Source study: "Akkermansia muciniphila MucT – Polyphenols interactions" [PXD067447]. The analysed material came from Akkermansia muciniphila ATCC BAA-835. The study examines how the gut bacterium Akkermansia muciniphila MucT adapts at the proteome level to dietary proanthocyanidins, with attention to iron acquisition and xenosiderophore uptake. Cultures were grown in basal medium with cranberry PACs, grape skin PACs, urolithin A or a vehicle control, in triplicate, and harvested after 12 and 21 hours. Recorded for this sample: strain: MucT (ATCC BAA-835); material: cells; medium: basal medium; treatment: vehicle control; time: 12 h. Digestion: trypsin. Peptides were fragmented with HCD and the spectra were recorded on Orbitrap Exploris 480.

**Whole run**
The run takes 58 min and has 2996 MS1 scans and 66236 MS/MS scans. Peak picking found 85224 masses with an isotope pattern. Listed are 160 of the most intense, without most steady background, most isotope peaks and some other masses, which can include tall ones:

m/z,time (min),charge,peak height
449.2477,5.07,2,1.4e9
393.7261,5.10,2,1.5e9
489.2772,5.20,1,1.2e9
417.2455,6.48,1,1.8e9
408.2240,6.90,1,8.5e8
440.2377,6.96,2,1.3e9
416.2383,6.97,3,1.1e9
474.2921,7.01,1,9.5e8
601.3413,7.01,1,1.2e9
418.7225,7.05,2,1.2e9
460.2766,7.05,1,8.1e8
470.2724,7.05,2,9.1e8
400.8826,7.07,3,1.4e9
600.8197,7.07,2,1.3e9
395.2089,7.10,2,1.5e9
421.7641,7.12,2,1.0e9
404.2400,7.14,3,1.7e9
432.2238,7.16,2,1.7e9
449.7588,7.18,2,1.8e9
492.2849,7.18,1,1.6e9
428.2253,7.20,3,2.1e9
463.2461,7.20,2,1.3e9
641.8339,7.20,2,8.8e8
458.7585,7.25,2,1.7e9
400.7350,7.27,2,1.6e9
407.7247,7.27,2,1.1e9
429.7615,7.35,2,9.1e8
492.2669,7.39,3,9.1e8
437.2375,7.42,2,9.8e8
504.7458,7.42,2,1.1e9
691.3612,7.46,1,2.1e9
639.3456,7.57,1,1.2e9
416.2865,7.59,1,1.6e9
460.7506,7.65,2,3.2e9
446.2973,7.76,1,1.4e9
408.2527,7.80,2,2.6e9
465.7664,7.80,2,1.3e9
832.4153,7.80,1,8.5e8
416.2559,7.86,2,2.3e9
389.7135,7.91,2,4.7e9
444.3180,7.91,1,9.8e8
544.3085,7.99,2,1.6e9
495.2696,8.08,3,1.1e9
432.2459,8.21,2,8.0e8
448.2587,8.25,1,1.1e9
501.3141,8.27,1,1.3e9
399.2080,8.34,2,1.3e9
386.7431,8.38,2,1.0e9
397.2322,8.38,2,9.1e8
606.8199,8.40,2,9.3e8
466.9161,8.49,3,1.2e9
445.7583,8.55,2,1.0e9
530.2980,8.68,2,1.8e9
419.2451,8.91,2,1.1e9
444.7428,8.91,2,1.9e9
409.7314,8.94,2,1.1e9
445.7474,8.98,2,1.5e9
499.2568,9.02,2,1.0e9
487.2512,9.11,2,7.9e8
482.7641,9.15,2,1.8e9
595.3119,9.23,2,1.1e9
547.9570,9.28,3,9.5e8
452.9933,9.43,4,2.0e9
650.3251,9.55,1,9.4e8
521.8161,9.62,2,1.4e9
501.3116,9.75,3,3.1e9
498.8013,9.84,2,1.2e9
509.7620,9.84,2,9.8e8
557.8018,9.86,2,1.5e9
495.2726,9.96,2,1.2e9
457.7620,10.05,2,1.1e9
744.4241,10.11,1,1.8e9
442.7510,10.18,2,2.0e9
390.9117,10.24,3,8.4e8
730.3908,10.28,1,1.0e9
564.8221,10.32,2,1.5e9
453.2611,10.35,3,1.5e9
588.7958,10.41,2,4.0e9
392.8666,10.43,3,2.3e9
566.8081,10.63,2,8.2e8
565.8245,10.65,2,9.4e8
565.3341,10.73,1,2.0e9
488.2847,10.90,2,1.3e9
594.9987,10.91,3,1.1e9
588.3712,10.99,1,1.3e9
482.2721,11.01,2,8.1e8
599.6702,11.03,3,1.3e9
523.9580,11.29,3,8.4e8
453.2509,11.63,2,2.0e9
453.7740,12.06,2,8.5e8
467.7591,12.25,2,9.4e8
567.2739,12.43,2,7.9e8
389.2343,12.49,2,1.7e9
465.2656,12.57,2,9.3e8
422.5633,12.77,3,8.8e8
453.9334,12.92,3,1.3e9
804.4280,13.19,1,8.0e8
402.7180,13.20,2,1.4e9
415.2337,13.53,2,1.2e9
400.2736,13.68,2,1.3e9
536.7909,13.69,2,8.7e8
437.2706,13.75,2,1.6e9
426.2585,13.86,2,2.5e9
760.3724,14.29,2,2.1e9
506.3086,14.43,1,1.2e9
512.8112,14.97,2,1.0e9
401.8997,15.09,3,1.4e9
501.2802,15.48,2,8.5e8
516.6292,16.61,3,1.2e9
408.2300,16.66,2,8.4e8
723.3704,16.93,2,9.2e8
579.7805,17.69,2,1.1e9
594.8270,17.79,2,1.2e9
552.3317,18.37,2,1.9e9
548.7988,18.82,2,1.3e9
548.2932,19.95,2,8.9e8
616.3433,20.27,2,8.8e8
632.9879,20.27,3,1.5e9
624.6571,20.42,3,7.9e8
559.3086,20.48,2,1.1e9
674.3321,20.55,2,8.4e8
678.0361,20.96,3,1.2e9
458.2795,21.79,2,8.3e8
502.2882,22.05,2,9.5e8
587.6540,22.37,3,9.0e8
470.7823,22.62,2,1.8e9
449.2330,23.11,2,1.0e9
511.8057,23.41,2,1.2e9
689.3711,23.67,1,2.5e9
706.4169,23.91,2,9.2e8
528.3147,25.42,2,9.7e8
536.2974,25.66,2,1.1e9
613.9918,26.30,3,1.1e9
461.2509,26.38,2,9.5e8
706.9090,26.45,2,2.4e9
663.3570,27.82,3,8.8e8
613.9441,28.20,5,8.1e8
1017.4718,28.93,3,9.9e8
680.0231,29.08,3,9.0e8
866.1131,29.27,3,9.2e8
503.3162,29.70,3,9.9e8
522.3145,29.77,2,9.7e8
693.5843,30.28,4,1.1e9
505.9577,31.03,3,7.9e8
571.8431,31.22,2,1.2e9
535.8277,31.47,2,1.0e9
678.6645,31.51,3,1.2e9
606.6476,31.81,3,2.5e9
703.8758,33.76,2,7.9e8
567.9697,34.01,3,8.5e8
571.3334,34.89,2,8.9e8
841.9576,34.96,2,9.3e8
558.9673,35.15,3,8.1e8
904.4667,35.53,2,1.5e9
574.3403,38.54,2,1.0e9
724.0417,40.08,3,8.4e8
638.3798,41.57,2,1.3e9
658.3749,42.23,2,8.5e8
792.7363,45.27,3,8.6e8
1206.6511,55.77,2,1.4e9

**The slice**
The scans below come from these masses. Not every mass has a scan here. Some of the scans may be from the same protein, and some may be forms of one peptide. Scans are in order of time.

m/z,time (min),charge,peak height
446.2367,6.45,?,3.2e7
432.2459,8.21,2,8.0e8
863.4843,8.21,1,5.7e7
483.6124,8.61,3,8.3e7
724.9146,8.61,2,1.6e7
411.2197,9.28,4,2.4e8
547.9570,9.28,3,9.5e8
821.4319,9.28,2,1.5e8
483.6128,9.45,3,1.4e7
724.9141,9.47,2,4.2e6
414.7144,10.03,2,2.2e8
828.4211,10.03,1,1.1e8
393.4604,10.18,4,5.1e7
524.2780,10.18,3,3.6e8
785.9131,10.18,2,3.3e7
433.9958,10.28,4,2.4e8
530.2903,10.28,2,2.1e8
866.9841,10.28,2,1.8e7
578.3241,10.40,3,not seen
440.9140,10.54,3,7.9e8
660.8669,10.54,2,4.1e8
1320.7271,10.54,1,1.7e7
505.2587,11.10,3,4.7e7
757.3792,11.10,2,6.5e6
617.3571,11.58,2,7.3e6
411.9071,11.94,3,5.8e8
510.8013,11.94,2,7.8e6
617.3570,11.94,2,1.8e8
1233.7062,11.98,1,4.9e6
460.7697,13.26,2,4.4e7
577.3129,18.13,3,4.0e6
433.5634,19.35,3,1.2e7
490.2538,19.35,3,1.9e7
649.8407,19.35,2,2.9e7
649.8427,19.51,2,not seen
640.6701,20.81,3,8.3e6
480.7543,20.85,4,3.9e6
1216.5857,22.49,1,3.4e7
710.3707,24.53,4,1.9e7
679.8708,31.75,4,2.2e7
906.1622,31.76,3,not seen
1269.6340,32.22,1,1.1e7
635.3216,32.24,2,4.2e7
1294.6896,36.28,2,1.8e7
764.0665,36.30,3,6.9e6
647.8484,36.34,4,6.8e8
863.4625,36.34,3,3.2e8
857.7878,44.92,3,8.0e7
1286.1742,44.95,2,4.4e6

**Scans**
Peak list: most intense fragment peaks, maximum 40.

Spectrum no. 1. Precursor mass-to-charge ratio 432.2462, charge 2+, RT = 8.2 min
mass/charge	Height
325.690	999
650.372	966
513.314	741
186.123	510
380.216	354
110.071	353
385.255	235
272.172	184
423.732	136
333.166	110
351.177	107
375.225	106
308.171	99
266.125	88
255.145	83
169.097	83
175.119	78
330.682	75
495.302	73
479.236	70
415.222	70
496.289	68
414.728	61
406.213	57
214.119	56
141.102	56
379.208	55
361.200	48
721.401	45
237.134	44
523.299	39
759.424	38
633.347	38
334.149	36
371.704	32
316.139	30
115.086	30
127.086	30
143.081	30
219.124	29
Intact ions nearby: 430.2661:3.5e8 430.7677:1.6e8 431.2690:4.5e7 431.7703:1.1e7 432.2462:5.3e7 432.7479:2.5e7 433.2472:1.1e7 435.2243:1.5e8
Ions assigned: 175.119 y1, 272.172 y2, 385.255 y3, 513.314 y4, 650.372 y5, 325.690 y5 2+, 375.225 y6 2+, 214.119 b2, 351.177 b3, 479.236 b4, 255.145 y2-NH3, 495.302 y4-H2O, 496.289 y4-NH3, 633.347 y5-NH3, 333.166 b3-H2O, 334.149 b3-NH3, 186.123 a2, 423.732 parent-NH3 2+, 237.134 internal-VH, 266.125 internal-HQ, 379.208 internal-HQI, 110.071 imm H
Interpretation: NVHQIPR (99%)

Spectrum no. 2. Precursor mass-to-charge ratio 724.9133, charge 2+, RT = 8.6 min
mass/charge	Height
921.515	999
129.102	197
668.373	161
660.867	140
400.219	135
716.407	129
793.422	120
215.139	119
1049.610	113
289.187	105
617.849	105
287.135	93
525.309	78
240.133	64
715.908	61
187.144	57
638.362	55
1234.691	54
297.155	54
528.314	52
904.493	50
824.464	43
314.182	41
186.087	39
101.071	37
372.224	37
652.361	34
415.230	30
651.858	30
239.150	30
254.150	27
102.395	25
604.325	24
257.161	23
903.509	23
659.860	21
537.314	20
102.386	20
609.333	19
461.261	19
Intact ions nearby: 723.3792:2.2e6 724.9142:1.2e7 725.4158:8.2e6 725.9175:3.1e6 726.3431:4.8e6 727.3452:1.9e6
Ions assigned: 537.314 y4, 638.362 y5, 824.464 y7, 921.515 y8, 461.261 y8 2+, 1049.610 y9, 525.309 y9 2+, 1234.691 y11, 617.849 y11 2+, 668.373 y12 2+, 215.139 b2, 400.219 b4, 528.314 b5, 651.858 b12 2+, 129.102 y1-H2O, 903.509 y8-H2O, 904.493 y8-NH3, 609.333 y11-NH3 2+, 659.860 y12-NH3 2+, 254.150 b3-H2O, 187.144 a2, 372.224 a4, 715.908 parent-H2O 2+, 716.407 parent-NH3 2+, 186.087 internal-GQ, 257.161 internal-QK, 287.135 internal-TGQ, 314.182 internal-GQK, 415.230 internal-TGQK, 101.071 imm Q, 652.361 b12 2+ isotope
Interpretation: ITGQKPSVTYARK (99%)

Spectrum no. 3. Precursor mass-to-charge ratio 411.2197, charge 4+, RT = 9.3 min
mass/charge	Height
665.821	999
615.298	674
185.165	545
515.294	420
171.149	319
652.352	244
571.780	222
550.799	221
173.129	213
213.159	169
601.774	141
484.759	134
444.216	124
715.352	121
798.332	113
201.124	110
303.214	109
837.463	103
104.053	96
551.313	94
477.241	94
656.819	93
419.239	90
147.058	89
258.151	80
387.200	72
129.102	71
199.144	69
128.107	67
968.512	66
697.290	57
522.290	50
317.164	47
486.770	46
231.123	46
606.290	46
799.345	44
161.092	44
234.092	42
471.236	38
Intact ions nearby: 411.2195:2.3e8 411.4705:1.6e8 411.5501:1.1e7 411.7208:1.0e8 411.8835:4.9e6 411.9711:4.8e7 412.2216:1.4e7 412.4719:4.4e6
Ions assigned: 303.214 y2, 515.294 y4, 258.151 y4 2+, 652.352 y5, 837.463 y7, 419.239 y7 2+, 968.512 y8, 484.759 y8 2+, 571.780 y9 2+, 615.298 y10 2+, 665.821 y11 2+, 444.216 y11 3+, 715.352 y12 2+, 477.241 y12 3+, 213.159 b2, 129.102 y1-H2O, 606.290 y10-H2O 2+, 656.819 y11-H2O 2+, 185.165 a2, 171.149 internal-VV-CO, 173.129 internal-VT-CO, 199.144 internal-VV, 201.124 internal-VT, 317.164 internal-MGK, 104.053 imm M
Interpretation: IVVTSC(pam)MGKHPDRK (90%)

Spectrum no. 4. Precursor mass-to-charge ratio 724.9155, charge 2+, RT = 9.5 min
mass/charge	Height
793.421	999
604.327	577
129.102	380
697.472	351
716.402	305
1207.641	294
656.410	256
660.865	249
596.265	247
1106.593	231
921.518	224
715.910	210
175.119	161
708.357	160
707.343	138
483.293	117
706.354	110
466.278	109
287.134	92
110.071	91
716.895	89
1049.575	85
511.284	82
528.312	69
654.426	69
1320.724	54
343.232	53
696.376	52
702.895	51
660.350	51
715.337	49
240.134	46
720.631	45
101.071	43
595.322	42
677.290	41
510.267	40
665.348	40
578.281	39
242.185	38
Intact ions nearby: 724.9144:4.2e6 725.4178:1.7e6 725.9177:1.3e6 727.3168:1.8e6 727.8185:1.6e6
Ions assigned: 175.119 y1, 510.267 y4, 696.376 y6, 793.421 y7, 921.518 y8, 1049.575 y9, 1106.593 y10, 1207.641 y11, 604.327 y11 2+, 1320.724 y12, 660.865 y12 2+, 242.185 b2, 343.232 b3, 528.312 b5, 656.410 b6, 595.322 y11-H2O 2+, 511.284 b5-NH3, 715.910 parent-H2O 2+, 716.402 parent-NH3 2+, 287.134 internal-TGQ, 101.071 imm Q
Interpretation: KITGQKPSVTYAR (99%)

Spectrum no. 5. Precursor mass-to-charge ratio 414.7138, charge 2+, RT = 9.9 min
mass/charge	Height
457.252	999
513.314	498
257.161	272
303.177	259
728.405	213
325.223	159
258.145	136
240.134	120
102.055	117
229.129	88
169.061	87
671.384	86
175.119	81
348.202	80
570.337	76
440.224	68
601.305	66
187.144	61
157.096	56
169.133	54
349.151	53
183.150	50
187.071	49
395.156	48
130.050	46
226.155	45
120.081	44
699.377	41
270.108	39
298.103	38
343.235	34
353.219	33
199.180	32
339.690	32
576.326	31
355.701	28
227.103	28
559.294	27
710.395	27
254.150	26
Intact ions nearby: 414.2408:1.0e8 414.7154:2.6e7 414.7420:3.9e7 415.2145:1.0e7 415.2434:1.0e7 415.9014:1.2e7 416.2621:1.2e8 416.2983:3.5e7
Ions assigned: 175.119 y1, 303.177 y3, 513.314 y5, 257.161 y5 2+, 699.377 y7, 187.071 b2, 229.129 y2-NH3, 169.061 b2-H2O, 298.103 b3-H2O, 395.156 b4-H2O, 102.055 a1
Interpretation: EGEPLGAR (99%)
Probably co-isolated: VGTIPANR [z=2] - 157.096 b2, 258.145 b3, 457.252 y4, 570.337 y5, 671.384 y6, 728.405 y7

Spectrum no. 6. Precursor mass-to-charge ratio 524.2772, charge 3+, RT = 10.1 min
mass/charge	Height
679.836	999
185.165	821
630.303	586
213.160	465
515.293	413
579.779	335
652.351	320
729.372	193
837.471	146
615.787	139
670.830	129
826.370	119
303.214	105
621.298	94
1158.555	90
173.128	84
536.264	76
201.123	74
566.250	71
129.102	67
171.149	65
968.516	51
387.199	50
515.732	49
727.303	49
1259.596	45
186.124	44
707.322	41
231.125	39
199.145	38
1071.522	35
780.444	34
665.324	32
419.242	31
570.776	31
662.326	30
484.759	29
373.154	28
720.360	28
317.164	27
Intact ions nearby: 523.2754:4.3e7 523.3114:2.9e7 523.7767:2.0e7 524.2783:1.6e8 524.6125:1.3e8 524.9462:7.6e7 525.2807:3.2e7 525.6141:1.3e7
Relative to scan 3, this peptide measures about 71.04 Da lighter. Shared peaks include that scan's b2, y2, y4, y5, y7, y7 2+, y8 and y8 2+. Moved by the same mass, divided by the ion's charge: scan 3's y9 2+ to 536.264, y10 2+ to 579.779, y11 2+ to 630.303, y12 2+ to 679.836.
Ions assigned: 303.214 y2, 515.293 y4, 652.351 y5, 780.444 y6, 837.471 y7, 419.242 y7 2+, 968.516 y8, 484.759 y8 2+, 1071.522 y9, 536.264 y9 2+, 1158.555 y10, 579.779 y10 2+, 1259.596 y11, 630.303 y11 2+, 679.836 y12 2+, 729.372 y13 2+, 213.160 b2, 129.102 y1-H2O, 570.776 y10-H2O 2+, 621.298 y11-H2O 2+, 670.830 y12-H2O 2+, 720.360 y13-H2O 2+, 185.165 a2, 171.149 internal-VV-CO, 173.128 internal-VT-CO, 186.124 internal-GK, 199.145 internal-VV, 201.123 internal-VT, 317.164 internal-MGK
Interpretation: IVVTSCMGKHPDRK (99%)

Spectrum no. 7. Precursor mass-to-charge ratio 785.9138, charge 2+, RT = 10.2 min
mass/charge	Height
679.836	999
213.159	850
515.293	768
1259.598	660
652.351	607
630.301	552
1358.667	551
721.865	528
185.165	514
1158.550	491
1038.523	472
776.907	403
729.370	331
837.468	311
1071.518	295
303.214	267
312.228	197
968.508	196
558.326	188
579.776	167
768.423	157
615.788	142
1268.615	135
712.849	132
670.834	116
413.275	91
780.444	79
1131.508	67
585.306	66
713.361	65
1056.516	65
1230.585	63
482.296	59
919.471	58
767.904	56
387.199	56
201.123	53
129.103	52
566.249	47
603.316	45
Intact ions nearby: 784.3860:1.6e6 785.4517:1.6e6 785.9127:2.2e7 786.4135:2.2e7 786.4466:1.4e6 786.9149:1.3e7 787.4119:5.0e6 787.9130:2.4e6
The same neutral mass as scan 6, at another charge and at about the same time. The peaks in common include that scan's y8, y9, y10, y10 2+, y11, y11 2+, y12 2+ and y13 2+.
Ions assigned: 303.214 y2, 515.293 y4, 652.351 y5, 780.444 y6, 837.468 y7, 968.508 y8, 1071.518 y9, 1158.550 y10, 579.776 y10 2+, 1259.598 y11, 630.301 y11 2+, 1358.667 y12, 679.836 y12 2+, 729.370 y13 2+, 213.159 b2, 312.228 b3, 413.275 b4, 603.316 b6, 919.471 b9, 1268.615 b12, 129.103 y1-H2O, 670.834 y12-H2O 2+, 482.296 b5-H2O, 585.306 b6-H2O, 1038.523 b10-H2O, 185.165 a2, 776.907 parent-H2O 2+, 201.123 internal-VT
Interpretation: IVVTSCMGKHPDRK (99%)

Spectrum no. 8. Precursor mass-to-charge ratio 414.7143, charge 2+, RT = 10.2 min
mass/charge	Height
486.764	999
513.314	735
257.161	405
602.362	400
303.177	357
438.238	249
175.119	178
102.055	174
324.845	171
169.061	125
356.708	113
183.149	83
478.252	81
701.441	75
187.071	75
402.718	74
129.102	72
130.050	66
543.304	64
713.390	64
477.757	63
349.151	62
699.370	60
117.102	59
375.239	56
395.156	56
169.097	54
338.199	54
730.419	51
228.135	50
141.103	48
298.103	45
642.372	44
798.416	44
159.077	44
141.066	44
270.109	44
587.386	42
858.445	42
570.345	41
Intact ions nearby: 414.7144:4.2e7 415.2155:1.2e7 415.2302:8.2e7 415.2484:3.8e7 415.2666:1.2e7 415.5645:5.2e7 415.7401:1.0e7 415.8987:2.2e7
Same precursor as scan 5 and at about the same time. Recurring here: scan 5's b2, y1, y3, y5 and y5 2+.
Ions assigned: 175.119 y1, 303.177 y3, 513.314 y5, 257.161 y5 2+, 187.071 b2, 169.061 b2-H2O, 298.103 b3-H2O, 395.156 b4-H2O, 102.055 a1, 159.077 a2
Interpretation: EGEPLGAR (99%)

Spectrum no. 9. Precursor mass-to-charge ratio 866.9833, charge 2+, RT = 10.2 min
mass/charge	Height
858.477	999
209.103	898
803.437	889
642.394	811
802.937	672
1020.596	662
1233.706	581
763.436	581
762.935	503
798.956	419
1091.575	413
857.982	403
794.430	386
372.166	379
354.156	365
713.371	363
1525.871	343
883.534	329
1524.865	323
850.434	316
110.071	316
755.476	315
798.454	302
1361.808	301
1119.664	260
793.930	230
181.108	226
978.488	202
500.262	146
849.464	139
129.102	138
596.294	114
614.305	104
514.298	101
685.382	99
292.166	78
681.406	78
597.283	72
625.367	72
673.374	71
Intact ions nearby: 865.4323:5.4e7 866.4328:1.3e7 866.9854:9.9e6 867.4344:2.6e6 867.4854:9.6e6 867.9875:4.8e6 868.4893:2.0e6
Ions assigned: 642.394 y5, 755.476 y6, 883.534 y7, 1020.596 y8, 1119.664 y9, 1233.706 y10, 1361.808 y11, 681.406 y11 2+, 1524.865 y12, 762.935 y12 2+, 798.454 y13 2+, 209.103 b2, 372.166 b3, 500.262 b4, 614.305 b5, 713.371 b6, 850.434 b7, 978.488 b8, 1091.575 b9, 793.930 b13 2+, 129.102 y1-H2O, 625.367 y5-NH3, 354.156 b3-H2O, 596.294 b5-H2O, 597.283 b5-NH3, 181.108 a2, 685.382 a6, 857.982 parent-H2O 2+, 858.477 parent-NH3 2+, 292.166 internal-YK, 110.071 imm H, 763.436 y12 2+ isotope, 794.430 b13 2+ isotope, 798.956 y13 2+ isotope, 1525.871 y12 isotope
Interpretation: HAYKNVHQIPRLEK (99%)

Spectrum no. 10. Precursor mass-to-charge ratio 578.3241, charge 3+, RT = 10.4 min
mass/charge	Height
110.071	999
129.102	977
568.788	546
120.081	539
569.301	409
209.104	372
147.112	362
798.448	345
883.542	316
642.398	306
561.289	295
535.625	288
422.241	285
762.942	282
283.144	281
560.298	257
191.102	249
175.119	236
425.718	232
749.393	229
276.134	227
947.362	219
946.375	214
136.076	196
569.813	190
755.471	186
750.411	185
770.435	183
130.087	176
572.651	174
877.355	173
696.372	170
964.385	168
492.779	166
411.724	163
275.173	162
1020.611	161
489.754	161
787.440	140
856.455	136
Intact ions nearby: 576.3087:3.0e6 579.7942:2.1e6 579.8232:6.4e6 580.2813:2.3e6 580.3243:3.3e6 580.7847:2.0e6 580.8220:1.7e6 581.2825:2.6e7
The same neutral mass as scan 9, in a different charge state and at about the same time. Shared peaks include scan 9's b2, y5, y6, y7, y8, y12 2+ and y13 2+.
Ions assigned: 147.112 y1, 642.398 y5, 755.471 y6, 883.542 y7, 1020.611 y8, 762.942 y12 2+, 798.448 y13 2+, 209.104 b2, 425.718 b7 2+, 489.754 b8 2+, 129.102 y1-H2O, 130.087 y1-NH3, 572.651 parent-NH3 3+, 110.071 imm H, 136.076 imm Y
Interpretation: HAYKNVHQIPRLEK (99%)

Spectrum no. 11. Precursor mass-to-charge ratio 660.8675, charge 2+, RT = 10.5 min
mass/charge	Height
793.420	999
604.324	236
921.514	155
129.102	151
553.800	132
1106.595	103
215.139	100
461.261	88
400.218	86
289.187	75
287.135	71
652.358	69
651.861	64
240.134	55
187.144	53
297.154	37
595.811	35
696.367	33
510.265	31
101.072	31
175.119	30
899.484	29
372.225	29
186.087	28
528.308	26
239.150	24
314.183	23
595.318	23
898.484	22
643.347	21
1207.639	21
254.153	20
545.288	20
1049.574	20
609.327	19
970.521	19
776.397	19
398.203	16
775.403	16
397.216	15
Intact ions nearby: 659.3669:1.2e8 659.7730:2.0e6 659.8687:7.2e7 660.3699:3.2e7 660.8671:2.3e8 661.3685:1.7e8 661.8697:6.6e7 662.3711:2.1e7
Relative to scan 2, the neutral mass is about 128.09 Da lighter. The peaks in common include scan 2's b2, b4 and b5. Shifted by that mass, divided by the ion's charge: scan 2's y5 to 510.265 (y4 here), y7 to 696.367 (y6 here), y8 to 793.420 (y7 here), y8 2+ to 397.216 (y7 2+ here), y9 to 921.514 (y8 here).
Ions assigned: 175.119 y1, 510.265 y4, 696.367 y6, 793.420 y7, 397.216 y7 2+, 921.514 y8, 461.261 y8 2+, 1049.574 y9, 1106.595 y10, 553.800 y10 2+, 1207.639 y11, 604.324 y11 2+, 215.139 b2, 400.218 b4, 528.308 b5, 775.403 y7-H2O, 776.397 y7-NH3, 545.288 y10-NH3 2+, 595.318 y11-H2O 2+, 595.811 y11-NH3 2+, 254.153 b3-H2O, 187.144 a2, 372.225 a4, 651.861 parent-H2O 2+, 652.358 parent-NH3 2+, 186.087 internal-GQ, 287.135 internal-TGQ, 314.183 internal-GQK
Interpretation: ITGQKPSVTYAR (99%)

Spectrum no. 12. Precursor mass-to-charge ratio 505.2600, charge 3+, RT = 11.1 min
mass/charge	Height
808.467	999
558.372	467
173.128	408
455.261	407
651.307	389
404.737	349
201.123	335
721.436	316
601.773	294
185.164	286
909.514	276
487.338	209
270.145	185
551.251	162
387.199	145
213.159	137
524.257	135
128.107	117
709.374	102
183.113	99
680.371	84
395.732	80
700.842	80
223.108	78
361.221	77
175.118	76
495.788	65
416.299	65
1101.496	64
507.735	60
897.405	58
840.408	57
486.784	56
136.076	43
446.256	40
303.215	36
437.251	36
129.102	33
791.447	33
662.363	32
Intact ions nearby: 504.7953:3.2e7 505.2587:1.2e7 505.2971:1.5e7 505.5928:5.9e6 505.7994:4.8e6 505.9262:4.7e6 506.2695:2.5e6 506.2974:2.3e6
Compared with scan 3, the neutral mass is about 128.09 Da lighter. The peaks in common include scan 3's b2. Shifted by that mass: scan 3's y2 to 175.118 (y1 here), y4 to 387.199 (y3 here), y5 to 524.257 (y4 here), y7 to 709.374 (y6 here), y8 to 840.408 (y7 here).
Ions assigned: 175.118 y1, 387.199 y3, 524.257 y4, 709.374 y6, 840.408 y7, 507.735 y8 2+, 1101.496 y9, 551.251 y9 2+, 601.773 y10 2+, 651.307 y11 2+, 700.842 y12 2+, 213.159 b2, 185.164 a2
Interpretation: IVVTSC(pam)MGKHPDR (90%)

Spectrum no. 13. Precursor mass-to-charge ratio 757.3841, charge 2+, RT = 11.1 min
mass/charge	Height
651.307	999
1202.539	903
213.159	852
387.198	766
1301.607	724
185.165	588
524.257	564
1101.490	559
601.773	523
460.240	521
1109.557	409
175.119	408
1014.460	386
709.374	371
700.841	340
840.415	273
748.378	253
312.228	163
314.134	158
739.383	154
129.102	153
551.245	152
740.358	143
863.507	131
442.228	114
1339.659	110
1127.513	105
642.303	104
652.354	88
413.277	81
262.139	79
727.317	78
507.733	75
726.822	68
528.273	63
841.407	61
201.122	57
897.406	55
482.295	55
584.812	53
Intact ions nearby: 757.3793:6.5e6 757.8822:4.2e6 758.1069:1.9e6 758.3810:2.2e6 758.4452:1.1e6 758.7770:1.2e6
The same neutral mass as scan 12, at another charge and at about the same time. The peaks in common include that scan's y6, y7, y8 2+, y9, y9 2+, y10 2+, y11 2+ and y12 2+.
Ions assigned: 175.119 y1, 387.198 y3, 524.257 y4, 652.354 y5, 709.374 y6, 840.415 y7, 1014.460 y8, 507.733 y8 2+, 1101.490 y9, 551.245 y9 2+, 1202.539 y10, 601.773 y10 2+, 1301.607 y11, 651.307 y11 2+, 700.841 y12 2+, 213.159 b2, 312.228 b3, 413.277 b4, 1339.659 b12, 642.303 y11-H2O 2+, 482.295 b5-H2O, 1109.557 b10-H2O, 185.165 a2, 748.378 parent-H2O 2+, 201.122 internal-VT
Interpretation: IVVTSC(pam)MGKHPDR (90%)

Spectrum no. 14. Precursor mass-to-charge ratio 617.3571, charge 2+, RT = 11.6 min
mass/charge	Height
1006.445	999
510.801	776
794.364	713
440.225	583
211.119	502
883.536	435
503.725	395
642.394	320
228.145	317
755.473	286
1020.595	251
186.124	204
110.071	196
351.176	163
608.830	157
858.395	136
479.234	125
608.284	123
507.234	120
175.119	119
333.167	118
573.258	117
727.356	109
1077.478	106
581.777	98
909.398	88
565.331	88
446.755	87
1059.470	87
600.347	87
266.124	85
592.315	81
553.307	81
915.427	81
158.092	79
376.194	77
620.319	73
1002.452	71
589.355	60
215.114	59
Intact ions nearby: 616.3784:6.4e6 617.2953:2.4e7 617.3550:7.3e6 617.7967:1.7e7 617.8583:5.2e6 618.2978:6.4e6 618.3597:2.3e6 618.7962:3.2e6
Compared with scan 1, the neutral mass is about 370.22 Da heavier. Shared peaks include scan 1's b3 and b4. Shifted by that mass, divided by the ion's charge: that scan's y2 to 642.394 (y5 here), y3 to 755.473 (y6 here), y4 to 883.536 (y7 here), y5 to 1020.595 (y8 here), y5 2+ to 510.801 (y8 2+ here).
Ions assigned: 642.394 y5, 755.473 y6, 883.536 y7, 1020.595 y8, 510.801 y8 2+, 351.176 b3, 479.234 b4, 592.315 b5, 333.167 b3-H2O, 186.124 a2, 110.071 imm H
Interpretation: NVHQIPRLEK (90%)

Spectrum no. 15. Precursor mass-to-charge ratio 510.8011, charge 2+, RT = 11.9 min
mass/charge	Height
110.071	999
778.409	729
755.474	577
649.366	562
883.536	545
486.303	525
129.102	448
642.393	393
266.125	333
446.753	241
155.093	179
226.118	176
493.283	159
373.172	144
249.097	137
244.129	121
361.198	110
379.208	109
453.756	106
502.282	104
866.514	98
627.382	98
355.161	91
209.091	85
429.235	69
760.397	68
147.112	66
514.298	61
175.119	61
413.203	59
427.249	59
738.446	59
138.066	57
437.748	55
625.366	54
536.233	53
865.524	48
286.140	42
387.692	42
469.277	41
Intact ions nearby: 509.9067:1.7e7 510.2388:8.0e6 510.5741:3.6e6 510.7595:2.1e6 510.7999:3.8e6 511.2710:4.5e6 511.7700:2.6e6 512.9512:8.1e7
Relative to scan 14, this peptide measures about 213.11 Da lighter. The peaks in common include scan 14's y5, y6 and y7. Moved by the same mass: scan 14's b4 to 266.125 (b2 here), b5 to 379.208 (b3 here).
Ions assigned: 147.112 y1, 642.393 y5, 755.474 y6, 883.536 y7, 266.125 b2, 379.208 b3, 437.748 b7 2+, 129.102 y1-H2O, 625.366 y5-NH3, 738.446 y6-NH3, 865.524 y7-H2O, 866.514 y7-NH3, 249.097 b2-NH3, 361.198 b3-H2O, 429.235 b7-NH3 2+, 502.282 parent-NH3 2+, 110.071 imm H
Interpretation: HQIPRLEK (98%)

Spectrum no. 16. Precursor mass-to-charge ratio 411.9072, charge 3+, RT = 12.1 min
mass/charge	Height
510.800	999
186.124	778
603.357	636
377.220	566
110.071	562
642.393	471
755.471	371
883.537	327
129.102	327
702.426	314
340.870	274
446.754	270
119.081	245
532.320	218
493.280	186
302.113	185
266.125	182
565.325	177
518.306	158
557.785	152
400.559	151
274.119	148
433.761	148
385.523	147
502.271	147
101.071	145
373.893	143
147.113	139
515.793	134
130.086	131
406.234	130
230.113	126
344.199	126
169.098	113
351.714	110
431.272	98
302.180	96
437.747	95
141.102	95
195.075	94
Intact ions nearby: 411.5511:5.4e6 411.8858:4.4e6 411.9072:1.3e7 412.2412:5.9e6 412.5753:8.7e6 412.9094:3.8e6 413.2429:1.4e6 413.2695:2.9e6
Same neutral mass as scan 14, in a different charge state and at about the same time. Recurring here: that scan's y5, y6, y7 and y8 2+.
Ions assigned: 147.113 y1, 642.393 y5, 755.471 y6, 883.537 y7, 510.800 y8 2+, 340.870 y8 3+, 373.893 y9 3+, 129.102 y1-H2O, 130.086 y1-NH3, 433.761 y7-NH3 2+, 186.124 a2, 406.234 parent-NH3 3+, 266.125 internal-HQ, 101.071 imm Q, 110.071 imm H
Interpretation: NVHQIPRLEK (99%)
Probably co-isolated: TQDWVATQKR [z=3] - 230.113 b2, 431.272 y3, 532.320 y4, 603.357 y5, 702.426 y6

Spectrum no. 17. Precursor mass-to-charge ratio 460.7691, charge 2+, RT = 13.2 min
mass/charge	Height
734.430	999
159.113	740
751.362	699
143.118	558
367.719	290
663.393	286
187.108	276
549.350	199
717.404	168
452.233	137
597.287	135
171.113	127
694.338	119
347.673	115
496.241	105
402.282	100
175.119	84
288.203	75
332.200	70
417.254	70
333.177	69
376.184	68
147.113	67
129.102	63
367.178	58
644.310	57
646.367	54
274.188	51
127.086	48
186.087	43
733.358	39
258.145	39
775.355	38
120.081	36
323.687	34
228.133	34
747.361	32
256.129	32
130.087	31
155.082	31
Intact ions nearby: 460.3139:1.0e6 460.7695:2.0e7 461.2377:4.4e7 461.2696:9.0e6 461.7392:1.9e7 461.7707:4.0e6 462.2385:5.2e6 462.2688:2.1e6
Ions assigned: 175.119 y1, 274.188 y2, 402.282 y3, 549.350 y4, 663.393 y5, 332.200 y5 2+, 734.430 y6, 367.719 y6 2+, 417.254 y7 2+, 187.108 b2, 258.145 b3, 646.367 y5-NH3, 323.687 y5-NH3 2+, 717.404 y6-NH3, 159.113 a2, 186.087 internal-AN, 120.081 imm F
Interpretation: SVANFKVR (99%)
Probably co-isolated: GIGPTYADK [z=2] - 147.113 y1, 171.113 b2, 228.133 b3, 333.177 y3, 496.241 y4, 597.287 y5, 694.338 y6, 751.362 y7

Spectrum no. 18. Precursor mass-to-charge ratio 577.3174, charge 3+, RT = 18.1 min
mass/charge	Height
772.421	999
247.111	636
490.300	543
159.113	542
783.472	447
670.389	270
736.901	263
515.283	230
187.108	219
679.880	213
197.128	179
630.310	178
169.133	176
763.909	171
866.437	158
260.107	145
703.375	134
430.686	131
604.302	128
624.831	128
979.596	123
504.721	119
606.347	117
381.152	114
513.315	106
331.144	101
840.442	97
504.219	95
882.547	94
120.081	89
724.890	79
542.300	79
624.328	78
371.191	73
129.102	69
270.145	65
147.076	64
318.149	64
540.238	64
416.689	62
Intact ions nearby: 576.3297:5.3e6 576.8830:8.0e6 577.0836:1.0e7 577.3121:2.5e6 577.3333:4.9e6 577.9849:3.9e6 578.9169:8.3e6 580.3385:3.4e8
Against scan 17, this peptide measures about 809.41 Da heavier. Recurring here: that scan's b2. Shifted by that mass, divided by the ion's charge: that scan's y5 2+ to 736.901 (y13 2+ here), y6 2+ to 772.421 (y14 2+ here).
Ions assigned: 513.315 y5, 542.300 y10 2+, 606.347 y11 2+, 679.880 y12 2+, 736.901 y13 2+, 772.421 y14 2+, 515.283 y14 3+, 187.108 b2, 763.909 y14-NH3 2+, 159.113 a2, 120.081 imm F
Interpretation: SVANFKVREGEPLGAR (90%)
Probably co-isolated: SSPVISVSHLK [z=2] - 371.191 b4, 670.389 y6, 783.472 y7, 882.547 y8, 979.596 y9

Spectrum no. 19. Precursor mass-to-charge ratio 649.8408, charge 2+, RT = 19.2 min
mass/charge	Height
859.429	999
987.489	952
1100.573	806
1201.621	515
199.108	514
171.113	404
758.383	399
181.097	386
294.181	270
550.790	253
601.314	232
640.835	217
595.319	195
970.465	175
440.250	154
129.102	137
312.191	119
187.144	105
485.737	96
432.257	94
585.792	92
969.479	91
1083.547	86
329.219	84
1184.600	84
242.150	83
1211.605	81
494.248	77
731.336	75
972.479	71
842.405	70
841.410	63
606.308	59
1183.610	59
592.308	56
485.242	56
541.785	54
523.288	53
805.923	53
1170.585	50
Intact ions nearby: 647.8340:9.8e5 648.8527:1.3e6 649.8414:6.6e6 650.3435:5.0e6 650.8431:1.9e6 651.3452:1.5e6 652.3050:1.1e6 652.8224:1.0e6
Ions assigned: 432.257 y3, 595.319 y4, 758.383 y5, 859.429 y6, 987.489 y7, 494.248 y7 2+, 1100.573 y8, 550.790 y8 2+, 1201.621 y9, 601.314 y9 2+, 199.108 b2, 312.191 b3, 440.250 b4, 129.102 y1-H2O, 842.405 y6-NH3, 969.479 y7-H2O, 970.465 y7-NH3, 485.242 y7-H2O 2+, 485.737 y7-NH3 2+, 1083.547 y8-NH3, 541.785 y8-H2O 2+, 1183.610 y9-H2O, 1184.600 y9-NH3, 592.308 y9-H2O 2+, 181.097 b2-H2O, 294.181 b3-H2O, 523.288 b5-H2O, 171.113 a2, 640.835 parent-H2O 2+, 242.150 internal-LQ
Interpretation: PTLQTYYREK (99%)

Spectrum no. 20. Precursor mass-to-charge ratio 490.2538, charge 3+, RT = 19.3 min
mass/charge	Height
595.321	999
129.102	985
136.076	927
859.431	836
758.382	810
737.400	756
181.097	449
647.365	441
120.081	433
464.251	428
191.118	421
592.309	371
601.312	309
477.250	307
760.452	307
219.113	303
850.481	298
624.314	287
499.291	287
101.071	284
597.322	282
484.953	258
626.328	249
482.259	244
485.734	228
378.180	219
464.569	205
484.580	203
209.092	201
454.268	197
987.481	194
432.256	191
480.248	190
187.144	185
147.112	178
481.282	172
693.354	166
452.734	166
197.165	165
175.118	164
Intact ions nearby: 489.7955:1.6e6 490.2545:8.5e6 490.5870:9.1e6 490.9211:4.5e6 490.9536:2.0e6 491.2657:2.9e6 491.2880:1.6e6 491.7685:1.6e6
Ions assigned: 147.112 y1, 432.256 y3, 595.321 y4, 758.382 y5, 859.431 y6, 987.481 y7, 592.309 y9 2+, 482.259 b5, 129.102 y1-H2O, 485.734 y7-NH3 2+, 464.251 b5-H2O, 693.354 b7-H2O, 454.268 a5, 484.580 parent-NH3 3+, 181.097 internal-PT(-h2o), 101.071 imm Q, 136.076 imm Y
Interpretation: STPT(-h2o)LQTYYREK (40%); else ST(-h2o)PTLQTYYREK (30%); else S(-h2o)TPTLQTYYREK (20%)

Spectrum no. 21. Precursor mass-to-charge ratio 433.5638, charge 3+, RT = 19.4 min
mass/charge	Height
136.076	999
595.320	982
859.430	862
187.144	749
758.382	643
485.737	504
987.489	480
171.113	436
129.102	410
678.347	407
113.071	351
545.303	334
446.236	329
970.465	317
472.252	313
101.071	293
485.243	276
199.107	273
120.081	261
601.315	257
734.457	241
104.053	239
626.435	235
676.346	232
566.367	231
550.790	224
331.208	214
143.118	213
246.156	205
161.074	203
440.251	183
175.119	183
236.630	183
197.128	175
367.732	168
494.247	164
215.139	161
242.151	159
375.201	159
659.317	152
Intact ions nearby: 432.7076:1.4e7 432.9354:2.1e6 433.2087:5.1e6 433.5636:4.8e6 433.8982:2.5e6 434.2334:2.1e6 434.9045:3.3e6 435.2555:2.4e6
Same neutral mass as scan 19, in a different charge state and at about the same time. Recurring here: that scan's b4, y4, y5, y6, y7, y7 2+, y8 2+ and y9 2+.
Ions assigned: 595.320 y4, 758.382 y5, 859.430 y6, 987.489 y7, 494.247 y7 2+, 550.790 y8 2+, 601.315 y9 2+, 199.107 b2, 440.251 b4, 129.102 y1-H2O, 970.465 y7-NH3, 485.243 y7-H2O 2+, 485.737 y7-NH3 2+, 171.113 a2, 187.144 internal-TL-CO, 197.128 internal-TL-H2O, 215.139 internal-TL, 242.151 internal-LQ, 101.071 imm Q, 136.076 imm Y
Interpretation: PTLQTYYREK (99%)

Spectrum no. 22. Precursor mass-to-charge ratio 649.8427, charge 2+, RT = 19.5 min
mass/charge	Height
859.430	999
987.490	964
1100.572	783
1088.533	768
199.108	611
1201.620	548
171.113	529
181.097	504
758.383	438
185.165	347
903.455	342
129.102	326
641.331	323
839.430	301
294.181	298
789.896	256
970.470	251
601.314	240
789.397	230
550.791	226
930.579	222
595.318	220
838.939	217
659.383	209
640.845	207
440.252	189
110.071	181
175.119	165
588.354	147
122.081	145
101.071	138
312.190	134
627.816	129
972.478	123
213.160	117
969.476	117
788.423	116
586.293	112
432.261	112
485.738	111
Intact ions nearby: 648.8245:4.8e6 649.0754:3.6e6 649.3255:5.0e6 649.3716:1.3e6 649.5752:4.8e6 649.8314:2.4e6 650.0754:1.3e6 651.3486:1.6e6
The same neutral mass as scan 21, at another charge and at about the same time. Shared peaks include that scan's b2, b4, y4, y5, y6, y7, y8 2+ and y9 2+.
Ions assigned: 432.261 y3, 595.318 y4, 758.383 y5, 859.430 y6, 987.490 y7, 1100.572 y8, 550.791 y8 2+, 1201.620 y9, 601.314 y9 2+, 199.108 b2, 312.190 b3, 440.252 b4, 129.102 y1-H2O, 969.476 y7-H2O, 970.470 y7-NH3, 485.738 y7-NH3 2+, 181.097 b2-H2O, 294.181 b3-H2O, 171.113 a2, 641.331 parent-NH3 2+, 101.071 imm Q
Interpretation: PTLQTYYREK (99%)

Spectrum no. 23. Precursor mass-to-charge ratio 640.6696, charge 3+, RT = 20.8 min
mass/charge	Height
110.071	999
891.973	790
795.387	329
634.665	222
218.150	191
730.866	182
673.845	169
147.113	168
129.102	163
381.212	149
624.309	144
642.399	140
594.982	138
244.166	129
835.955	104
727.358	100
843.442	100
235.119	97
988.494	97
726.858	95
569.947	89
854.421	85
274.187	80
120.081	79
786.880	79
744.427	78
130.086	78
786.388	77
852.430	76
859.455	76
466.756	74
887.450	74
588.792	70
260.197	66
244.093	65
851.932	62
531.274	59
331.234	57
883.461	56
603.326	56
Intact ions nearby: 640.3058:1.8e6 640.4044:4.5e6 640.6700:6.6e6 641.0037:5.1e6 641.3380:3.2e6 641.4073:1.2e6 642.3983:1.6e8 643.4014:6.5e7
Ions assigned: 147.113 y1, 218.150 y2, 331.234 y3, 744.427 y7, 859.455 y8, 988.494 y9, 843.442 y15 2+, 891.973 y16 2+, 594.982 y16 3+, 235.119 b2, 466.756 b8 2+, 531.274 b9 2+, 588.792 b10 2+, 624.309 b11 2+, 673.845 b12 2+, 730.866 b13 2+, 795.387 b14 2+, 851.932 b15 2+, 887.450 b16 2+, 129.102 y1-H2O, 130.086 y1-NH3, 883.461 y16-NH3 2+, 786.388 b14-H2O 2+, 786.880 b14-NH3 2+, 634.665 parent-H2O 3+, 244.093 internal-NE, 110.071 imm H, 852.430 b15 2+ isotope
Interpretation: HPDRKQAVEDAVNEIAK (99%)

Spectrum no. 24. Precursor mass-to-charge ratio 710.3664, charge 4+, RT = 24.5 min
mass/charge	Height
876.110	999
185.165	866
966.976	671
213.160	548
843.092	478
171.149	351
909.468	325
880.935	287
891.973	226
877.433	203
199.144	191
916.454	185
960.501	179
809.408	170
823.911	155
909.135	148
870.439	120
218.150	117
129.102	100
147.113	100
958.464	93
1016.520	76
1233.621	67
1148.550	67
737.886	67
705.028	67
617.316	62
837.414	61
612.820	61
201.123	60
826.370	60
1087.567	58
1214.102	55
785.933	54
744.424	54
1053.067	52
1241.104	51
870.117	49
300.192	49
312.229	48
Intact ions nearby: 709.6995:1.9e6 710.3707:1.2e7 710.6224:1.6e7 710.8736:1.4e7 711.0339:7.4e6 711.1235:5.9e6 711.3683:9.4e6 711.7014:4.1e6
Compared with scan 23, the neutral mass is about 918.45 Da heavier. The peaks in common include scan 23's y1, y2, y7 and y16 2+.
Ions assigned: 147.113 y1, 218.150 y2, 744.424 y7, 1087.567 y10, 785.933 y14 2+, 891.973 y16 2+, 960.501 y17 2+, 1053.067 y19 2+, 809.408 y22 3+, 843.092 y23 3+, 876.110 y24 3+, 909.135 y25 3+, 213.160 b2, 312.229 b3, 129.102 y1-H2O, 201.123 y2-NH3, 185.165 a2, 171.149 internal-VV-CO, 199.144 internal-VV, 300.192 internal-VVT, 909.468 y25 3+ isotope
Interpretation: IVVTSCMGKHPDRKQAVEDAVNEIAK (90%)

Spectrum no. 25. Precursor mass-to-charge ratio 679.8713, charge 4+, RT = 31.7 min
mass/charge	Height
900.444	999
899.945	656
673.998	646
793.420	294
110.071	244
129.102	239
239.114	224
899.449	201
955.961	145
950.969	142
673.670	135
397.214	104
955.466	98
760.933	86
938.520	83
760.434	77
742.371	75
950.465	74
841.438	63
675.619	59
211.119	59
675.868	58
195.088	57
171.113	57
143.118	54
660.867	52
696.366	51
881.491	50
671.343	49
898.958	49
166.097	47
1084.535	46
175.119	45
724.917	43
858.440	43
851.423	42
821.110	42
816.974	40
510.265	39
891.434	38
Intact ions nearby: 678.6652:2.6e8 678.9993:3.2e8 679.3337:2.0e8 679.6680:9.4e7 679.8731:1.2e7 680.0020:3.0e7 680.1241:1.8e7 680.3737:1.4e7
Compared with scan 4, this peptide measures about 1267.64 Da heavier. The peaks in common include scan 4's y1, y4, y6, y7 and y12 2+.
Ions assigned: 175.119 y1, 510.265 y4, 696.366 y6, 793.420 y7, 397.214 y7 2+, 660.867 y12 2+, 724.917 y13 2+, 760.434 y14 2+, 816.974 y15 2+, 881.491 y16 2+, 938.520 y17 2+, 671.343 b6, 742.371 b7, 841.438 b8, 1084.535 b10, 675.619 parent-NH3 4+, 675.868 parent-NH3 4+ isotope, 760.933 y14 2+ isotope
Interpretation: KQAVEDAVNEIAKITGQKPSVTYAR (99%)

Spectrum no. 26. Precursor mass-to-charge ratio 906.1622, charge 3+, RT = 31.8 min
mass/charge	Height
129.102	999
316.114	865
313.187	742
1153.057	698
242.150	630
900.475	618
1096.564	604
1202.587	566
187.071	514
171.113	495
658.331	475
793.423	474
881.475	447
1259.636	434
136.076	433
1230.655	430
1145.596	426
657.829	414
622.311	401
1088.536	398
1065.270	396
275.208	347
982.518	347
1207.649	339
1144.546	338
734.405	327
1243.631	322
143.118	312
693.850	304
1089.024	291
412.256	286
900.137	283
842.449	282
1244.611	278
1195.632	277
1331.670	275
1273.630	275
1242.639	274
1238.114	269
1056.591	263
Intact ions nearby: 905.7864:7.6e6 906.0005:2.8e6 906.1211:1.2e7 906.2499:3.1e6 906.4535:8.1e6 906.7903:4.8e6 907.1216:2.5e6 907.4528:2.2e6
Ions assigned: 793.423 y7, 1207.649 y11, 1145.596 y21 2+, 1230.655 y23 2+, 900.475 parent-NH3 3+, 136.076 imm Y
Interpretation: KQAVEDAVNEIAKITGQKPSVTYAR (60%)

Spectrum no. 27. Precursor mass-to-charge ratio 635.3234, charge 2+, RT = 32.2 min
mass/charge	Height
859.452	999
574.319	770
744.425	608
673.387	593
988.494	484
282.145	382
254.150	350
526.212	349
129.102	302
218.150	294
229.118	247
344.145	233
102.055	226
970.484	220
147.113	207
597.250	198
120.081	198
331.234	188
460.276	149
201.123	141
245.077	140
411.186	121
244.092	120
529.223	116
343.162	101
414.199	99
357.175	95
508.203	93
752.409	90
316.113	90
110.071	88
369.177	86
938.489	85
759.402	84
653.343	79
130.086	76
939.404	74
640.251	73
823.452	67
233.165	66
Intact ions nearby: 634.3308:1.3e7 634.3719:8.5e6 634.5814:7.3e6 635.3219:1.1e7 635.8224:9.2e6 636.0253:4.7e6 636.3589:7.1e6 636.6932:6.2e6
Compared with scan 23, this peptide measures about 650.35 Da lighter. Shared peaks include scan 23's y1, y2, y3, y7, y8 and y9.
Ions assigned: 147.113 y1, 218.150 y2, 331.234 y3, 460.276 y4, 574.319 y5, 673.387 y6, 744.425 y7, 859.452 y8, 988.494 y9, 282.145 b3, 411.186 b4, 526.212 b5, 597.250 b6, 939.404 b9, 129.102 y1-H2O, 130.086 y1-NH3, 201.123 y2-NH3, 970.484 y9-H2O, 508.203 b5-H2O, 254.150 a3, 229.118 internal-VE, 244.092 internal-NE, 245.077 internal-ED, 316.113 internal-EDA, 343.162 internal-VNE, 344.145 internal-VED, 357.175 internal-NEI, 414.199 internal-AVNE, 102.055 imm E
Interpretation: (pyro)-QAVEDAVNEIAK (99%)

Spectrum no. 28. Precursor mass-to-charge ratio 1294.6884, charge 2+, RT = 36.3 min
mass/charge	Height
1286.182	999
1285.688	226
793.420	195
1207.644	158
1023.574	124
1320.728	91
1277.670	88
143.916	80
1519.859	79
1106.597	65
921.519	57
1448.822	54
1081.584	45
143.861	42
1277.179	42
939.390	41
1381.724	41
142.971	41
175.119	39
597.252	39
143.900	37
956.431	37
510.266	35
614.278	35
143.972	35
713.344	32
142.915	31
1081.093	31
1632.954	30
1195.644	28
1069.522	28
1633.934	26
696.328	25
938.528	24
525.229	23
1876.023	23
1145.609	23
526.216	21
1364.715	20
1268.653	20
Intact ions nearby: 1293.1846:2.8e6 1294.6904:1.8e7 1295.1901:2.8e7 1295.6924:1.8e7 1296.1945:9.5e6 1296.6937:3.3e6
Against scan 25, the neutral mass is about 128.09 Da lighter. Shared peaks include scan 25's y1, y4, y7 and y17 2+. Moved by the same mass: that scan's b7 to 614.278 (b6 here), b8 to 713.344 (b7 here), b10 to 956.431 (b9 here).
Ions assigned: 175.119 y1, 510.266 y4, 793.420 y7, 921.519 y8, 1106.597 y10, 1207.644 y11, 1320.728 y12, 1448.822 y13, 1519.859 y14, 1632.954 y15, 1876.023 y17, 938.528 y17 2+, 1023.574 y19 2+, 1081.093 y20 2+, 1145.609 y21 2+, 614.278 b6, 713.344 b7, 956.431 b9, 1069.522 b10, 1268.653 b12, 1381.724 b13, 525.229 b5-H2O, 526.216 b5-NH3, 597.252 b6-NH3, 696.328 b7-NH3, 1364.715 b13-NH3, 1081.584 b21-H2O 2+, 1285.688 parent-H2O 2+, 1286.182 parent-NH3 2+
Interpretation: QAVEDAVNEIAKITGQKPSVTYAR (99%)

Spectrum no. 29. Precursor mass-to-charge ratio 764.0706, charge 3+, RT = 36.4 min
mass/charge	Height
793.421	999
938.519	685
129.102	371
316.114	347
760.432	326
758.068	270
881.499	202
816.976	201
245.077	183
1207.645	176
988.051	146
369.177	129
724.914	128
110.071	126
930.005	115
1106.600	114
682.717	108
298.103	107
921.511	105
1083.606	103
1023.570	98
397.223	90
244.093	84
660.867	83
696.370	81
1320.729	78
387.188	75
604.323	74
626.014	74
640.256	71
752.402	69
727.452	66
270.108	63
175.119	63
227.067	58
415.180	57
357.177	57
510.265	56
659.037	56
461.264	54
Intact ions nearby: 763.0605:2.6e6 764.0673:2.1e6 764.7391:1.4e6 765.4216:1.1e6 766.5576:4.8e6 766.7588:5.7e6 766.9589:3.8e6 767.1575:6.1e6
Against scan 28, this peptide measures about 298.17 Da lighter. Recurring here: scan 28's y4, y7, y8, y10, y11, y12, y17 2+ and y19 2+. Shifted by that mass: that scan's b6 to 316.114 (b3 here), b7 to 415.180 (b4 here).
Ions assigned: 175.119 y1, 510.265 y4, 696.370 y6, 793.421 y7, 921.511 y8, 461.264 y8 2+, 1106.600 y10, 1207.645 y11, 604.323 y11 2+, 1320.729 y12, 660.867 y12 2+, 724.914 y13 2+, 760.432 y14 2+, 816.976 y15 2+, 881.499 y16 2+, 938.519 y17 2+, 988.051 y18 2+, 659.037 y18 3+, 1023.570 y19 2+, 682.717 y19 3+, 245.077 b2, 316.114 b3, 415.180 b4, 930.005 y17-NH3 2+, 227.067 b2-H2O, 298.103 b3-H2O, 640.256 b6-H2O, 387.188 a4, 758.068 parent-H2O 3+, 244.093 internal-NE, 357.177 internal-NEI
Interpretation: EDAVNEIAKITGQKPSVTYAR (99%)

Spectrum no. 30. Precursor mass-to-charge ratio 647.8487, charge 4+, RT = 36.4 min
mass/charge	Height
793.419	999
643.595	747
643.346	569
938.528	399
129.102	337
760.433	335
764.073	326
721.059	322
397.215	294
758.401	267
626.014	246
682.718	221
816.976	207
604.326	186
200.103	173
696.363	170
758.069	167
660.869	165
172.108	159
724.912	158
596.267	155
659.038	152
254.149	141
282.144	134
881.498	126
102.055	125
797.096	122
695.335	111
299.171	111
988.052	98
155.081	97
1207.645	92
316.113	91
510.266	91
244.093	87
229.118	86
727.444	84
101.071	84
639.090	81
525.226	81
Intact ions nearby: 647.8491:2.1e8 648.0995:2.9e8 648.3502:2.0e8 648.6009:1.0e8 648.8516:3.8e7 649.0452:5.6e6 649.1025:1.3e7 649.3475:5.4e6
The same neutral mass as scan 28, at another charge and at about the same time. Recurring here: that scan's y4, y7 and y11.
Ions assigned: 510.266 y4, 696.363 y6, 793.419 y7, 397.215 y7 2+, 1207.645 y11, 604.326 y11 2+, 660.869 y12 2+, 724.912 y13 2+, 760.433 y14 2+, 816.976 y15 2+, 881.498 y16 2+, 626.014 y17 3+, 988.052 y18 2+, 659.038 y18 3+, 682.718 y19 3+, 721.059 y20 3+, 764.073 y21 3+, 797.096 y22 3+, 200.103 b2, 299.171 b3, 282.144 b3-NH3, 525.226 b5-H2O, 596.267 b6-H2O, 695.335 b7-H2O, 101.071 a1, 172.108 a2, 643.346 parent-H2O 4+, 643.595 parent-NH3 4+, 229.118 internal-VE, 244.093 internal-NE, 316.113 internal-EDA, 102.055 imm E
Interpretation: QAVEDAVNEIAKITGQKPSVTYAR (99%)

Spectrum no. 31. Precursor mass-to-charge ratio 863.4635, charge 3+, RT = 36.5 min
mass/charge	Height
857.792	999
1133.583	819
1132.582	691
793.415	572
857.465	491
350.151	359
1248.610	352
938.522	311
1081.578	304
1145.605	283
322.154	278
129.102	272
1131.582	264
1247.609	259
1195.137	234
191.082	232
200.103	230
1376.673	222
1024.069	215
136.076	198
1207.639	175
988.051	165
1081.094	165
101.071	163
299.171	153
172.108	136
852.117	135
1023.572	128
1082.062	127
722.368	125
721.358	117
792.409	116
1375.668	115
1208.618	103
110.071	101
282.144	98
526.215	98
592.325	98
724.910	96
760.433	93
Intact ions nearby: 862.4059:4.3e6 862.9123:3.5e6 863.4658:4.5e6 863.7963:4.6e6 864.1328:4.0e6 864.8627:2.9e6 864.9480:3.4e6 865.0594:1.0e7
Same neutral mass as scan 30, at another charge and at about the same time. The peaks in common include that scan's b2, b3, y7, y11, y13 2+, y14 2+ and y18 2+.
Ions assigned: 793.415 y7, 1207.639 y11, 724.910 y13 2+, 760.433 y14 2+, 938.522 y17 2+, 988.051 y18 2+, 1023.572 y19 2+, 1081.094 y20 2+, 1145.605 y21 2+, 1195.137 y22 2+, 200.103 b2, 299.171 b3, 282.144 b3-NH3, 526.215 b5-NH3, 1081.578 b21-H2O 2+, 1082.062 b21-NH3 2+, 101.071 a1, 172.108 a2, 857.465 parent-H2O 3+, 857.792 parent-NH3 3+, 136.076 imm Y, 1024.069 y19 2+ isotope
Interpretation: QAVEDAVNEIAKITGQKPSVTYAR (90%)

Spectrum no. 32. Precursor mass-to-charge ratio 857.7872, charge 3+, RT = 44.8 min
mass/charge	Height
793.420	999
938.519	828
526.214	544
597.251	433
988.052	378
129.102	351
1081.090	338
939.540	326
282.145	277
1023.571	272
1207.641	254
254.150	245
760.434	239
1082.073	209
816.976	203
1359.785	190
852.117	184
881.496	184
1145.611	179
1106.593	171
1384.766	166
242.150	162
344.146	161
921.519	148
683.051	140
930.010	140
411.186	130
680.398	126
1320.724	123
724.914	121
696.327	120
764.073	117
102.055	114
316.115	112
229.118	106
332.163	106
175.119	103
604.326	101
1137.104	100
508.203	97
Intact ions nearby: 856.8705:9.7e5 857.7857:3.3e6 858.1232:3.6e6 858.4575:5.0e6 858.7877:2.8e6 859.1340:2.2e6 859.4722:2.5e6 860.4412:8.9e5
Relative to scan 28, the neutral mass is about 17.02 Da lighter. Recurring here: scan 28's y8, y10, y11, y12, y17 2+, y19 2+, y20 2+ and y21 2+. Shifted by that mass: scan 28's b6 to 597.251, b7 to 696.327.
Ions assigned: 175.119 y1, 793.420 y7, 921.519 y8, 1106.593 y10, 1207.641 y11, 604.326 y11 2+, 1320.724 y12, 724.914 y13 2+, 760.434 y14 2+, 816.976 y15 2+, 881.496 y16 2+, 938.519 y17 2+, 988.052 y18 2+, 1023.571 y19 2+, 1081.090 y20 2+, 1145.611 y21 2+, 764.073 y21 3+, 282.145 b3, 411.186 b4, 526.214 b5, 597.251 b6, 696.327 b7, 1082.073 b21 2+, 930.010 y17-NH3 2+, 508.203 b5-H2O, 254.150 a3, 852.117 parent-NH3 3+, 229.118 internal-VE, 316.115 internal-EDA, 344.146 internal-VED, 102.055 imm E
Interpretation: (pyro)-QAVEDAVNEIAKITGQKPSVTYAR (99%)

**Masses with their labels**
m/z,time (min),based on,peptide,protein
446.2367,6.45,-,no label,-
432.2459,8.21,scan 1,NVHQIPR,rplE
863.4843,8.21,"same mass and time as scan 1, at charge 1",NVHQIPR,rplE
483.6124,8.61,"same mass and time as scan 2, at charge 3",ITGQKPSVTYARK,rplE
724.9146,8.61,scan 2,ITGQKPSVTYARK,rplE
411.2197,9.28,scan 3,IVVTSC(pam)MGKHPDRK,rplE
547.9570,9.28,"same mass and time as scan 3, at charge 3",IVVTSC(pam)MGKHPDRK,rplE
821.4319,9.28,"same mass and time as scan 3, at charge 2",IVVTSC(pam)MGKHPDRK,rplE
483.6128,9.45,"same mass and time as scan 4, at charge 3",KITGQKPSVTYAR,rplE
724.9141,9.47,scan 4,KITGQKPSVTYAR,rplE
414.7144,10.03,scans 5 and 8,EGEPLGAR,rplE
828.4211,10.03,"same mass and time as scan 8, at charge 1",EGEPLGAR,rplE
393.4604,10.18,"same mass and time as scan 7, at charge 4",IVVTSCMGKHPDRK,rplE
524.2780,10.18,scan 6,IVVTSCMGKHPDRK,rplE
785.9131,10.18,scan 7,IVVTSCMGKHPDRK,rplE
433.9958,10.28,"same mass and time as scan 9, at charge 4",HAYKNVHQIPRLEK,rplE
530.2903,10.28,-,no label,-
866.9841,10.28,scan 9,HAYKNVHQIPRLEK,rplE
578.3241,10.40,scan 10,HAYKNVHQIPRLEK,rplE
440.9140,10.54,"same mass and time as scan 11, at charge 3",ITGQKPSVTYAR,rplE
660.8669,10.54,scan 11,ITGQKPSVTYAR,rplE
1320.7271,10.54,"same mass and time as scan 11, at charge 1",ITGQKPSVTYAR,rplE
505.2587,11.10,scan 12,IVVTSC(pam)MGKHPDR,rplE
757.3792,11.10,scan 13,IVVTSC(pam)MGKHPDR,rplE
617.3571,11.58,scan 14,NVHQIPRLEK,rplE
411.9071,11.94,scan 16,NVHQIPRLEK,rplE
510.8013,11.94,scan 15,HQIPRLEK,rplE
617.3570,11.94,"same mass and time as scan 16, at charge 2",NVHQIPRLEK,rplE
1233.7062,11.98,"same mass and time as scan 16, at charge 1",NVHQIPRLEK,rplE
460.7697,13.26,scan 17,SVANFKVR,rplE
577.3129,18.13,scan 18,SVANFKVREGEPLGAR,rplE
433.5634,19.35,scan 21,PTLQTYYREK,rplE
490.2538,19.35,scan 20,STPT(-h2o)LQTYYREK (site uncertain),rplE
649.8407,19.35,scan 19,PTLQTYYREK,rplE
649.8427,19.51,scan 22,PTLQTYYREK,rplE
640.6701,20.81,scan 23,HPDRKQAVEDAVNEIAK,rplE
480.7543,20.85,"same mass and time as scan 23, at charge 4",HPDRKQAVEDAVNEIAK,rplE
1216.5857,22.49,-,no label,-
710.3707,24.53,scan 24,IVVTSCMGKHPDRKQAVEDAVNEIAK,rplE
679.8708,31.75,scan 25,KQAVEDAVNEIAKITGQKPSVTYAR,rplE
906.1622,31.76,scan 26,KQAVEDAVNEIAKITGQKPSVTYAR (uncertain),"rplE, if the peptide is right"
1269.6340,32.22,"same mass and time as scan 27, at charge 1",(pyro)-QAVEDAVNEIAK,rplE
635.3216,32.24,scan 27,(pyro)-QAVEDAVNEIAK,rplE
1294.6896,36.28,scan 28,QAVEDAVNEIAKITGQKPSVTYAR,rplE
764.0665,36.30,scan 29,EDAVNEIAKITGQKPSVTYAR,rplE
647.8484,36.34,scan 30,QAVEDAVNEIAKITGQKPSVTYAR,rplE
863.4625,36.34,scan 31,QAVEDAVNEIAKITGQKPSVTYAR,rplE
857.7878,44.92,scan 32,(pyro)-QAVEDAVNEIAKITGQKPSVTYAR,rplE
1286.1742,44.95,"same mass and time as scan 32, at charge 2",(pyro)-QAVEDAVNEIAKITGQKPSVTYAR,rplE

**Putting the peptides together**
- Scans 1, 2, 3, 4, 5, 6, 7, 8, 9, 10, 11, 12, 13, 14, 15, 16, 17, 18, 19, 20, 21, 22, 23, 24, 25, 27, 28, 29, 30, 31 and 32: 20 peptides of Large ribosomal subunit protein uL5 (rplE, B2UQM3). These scans cover residues 2-13 and 22-90 of its 193 residues. Scan 26 may belong here too.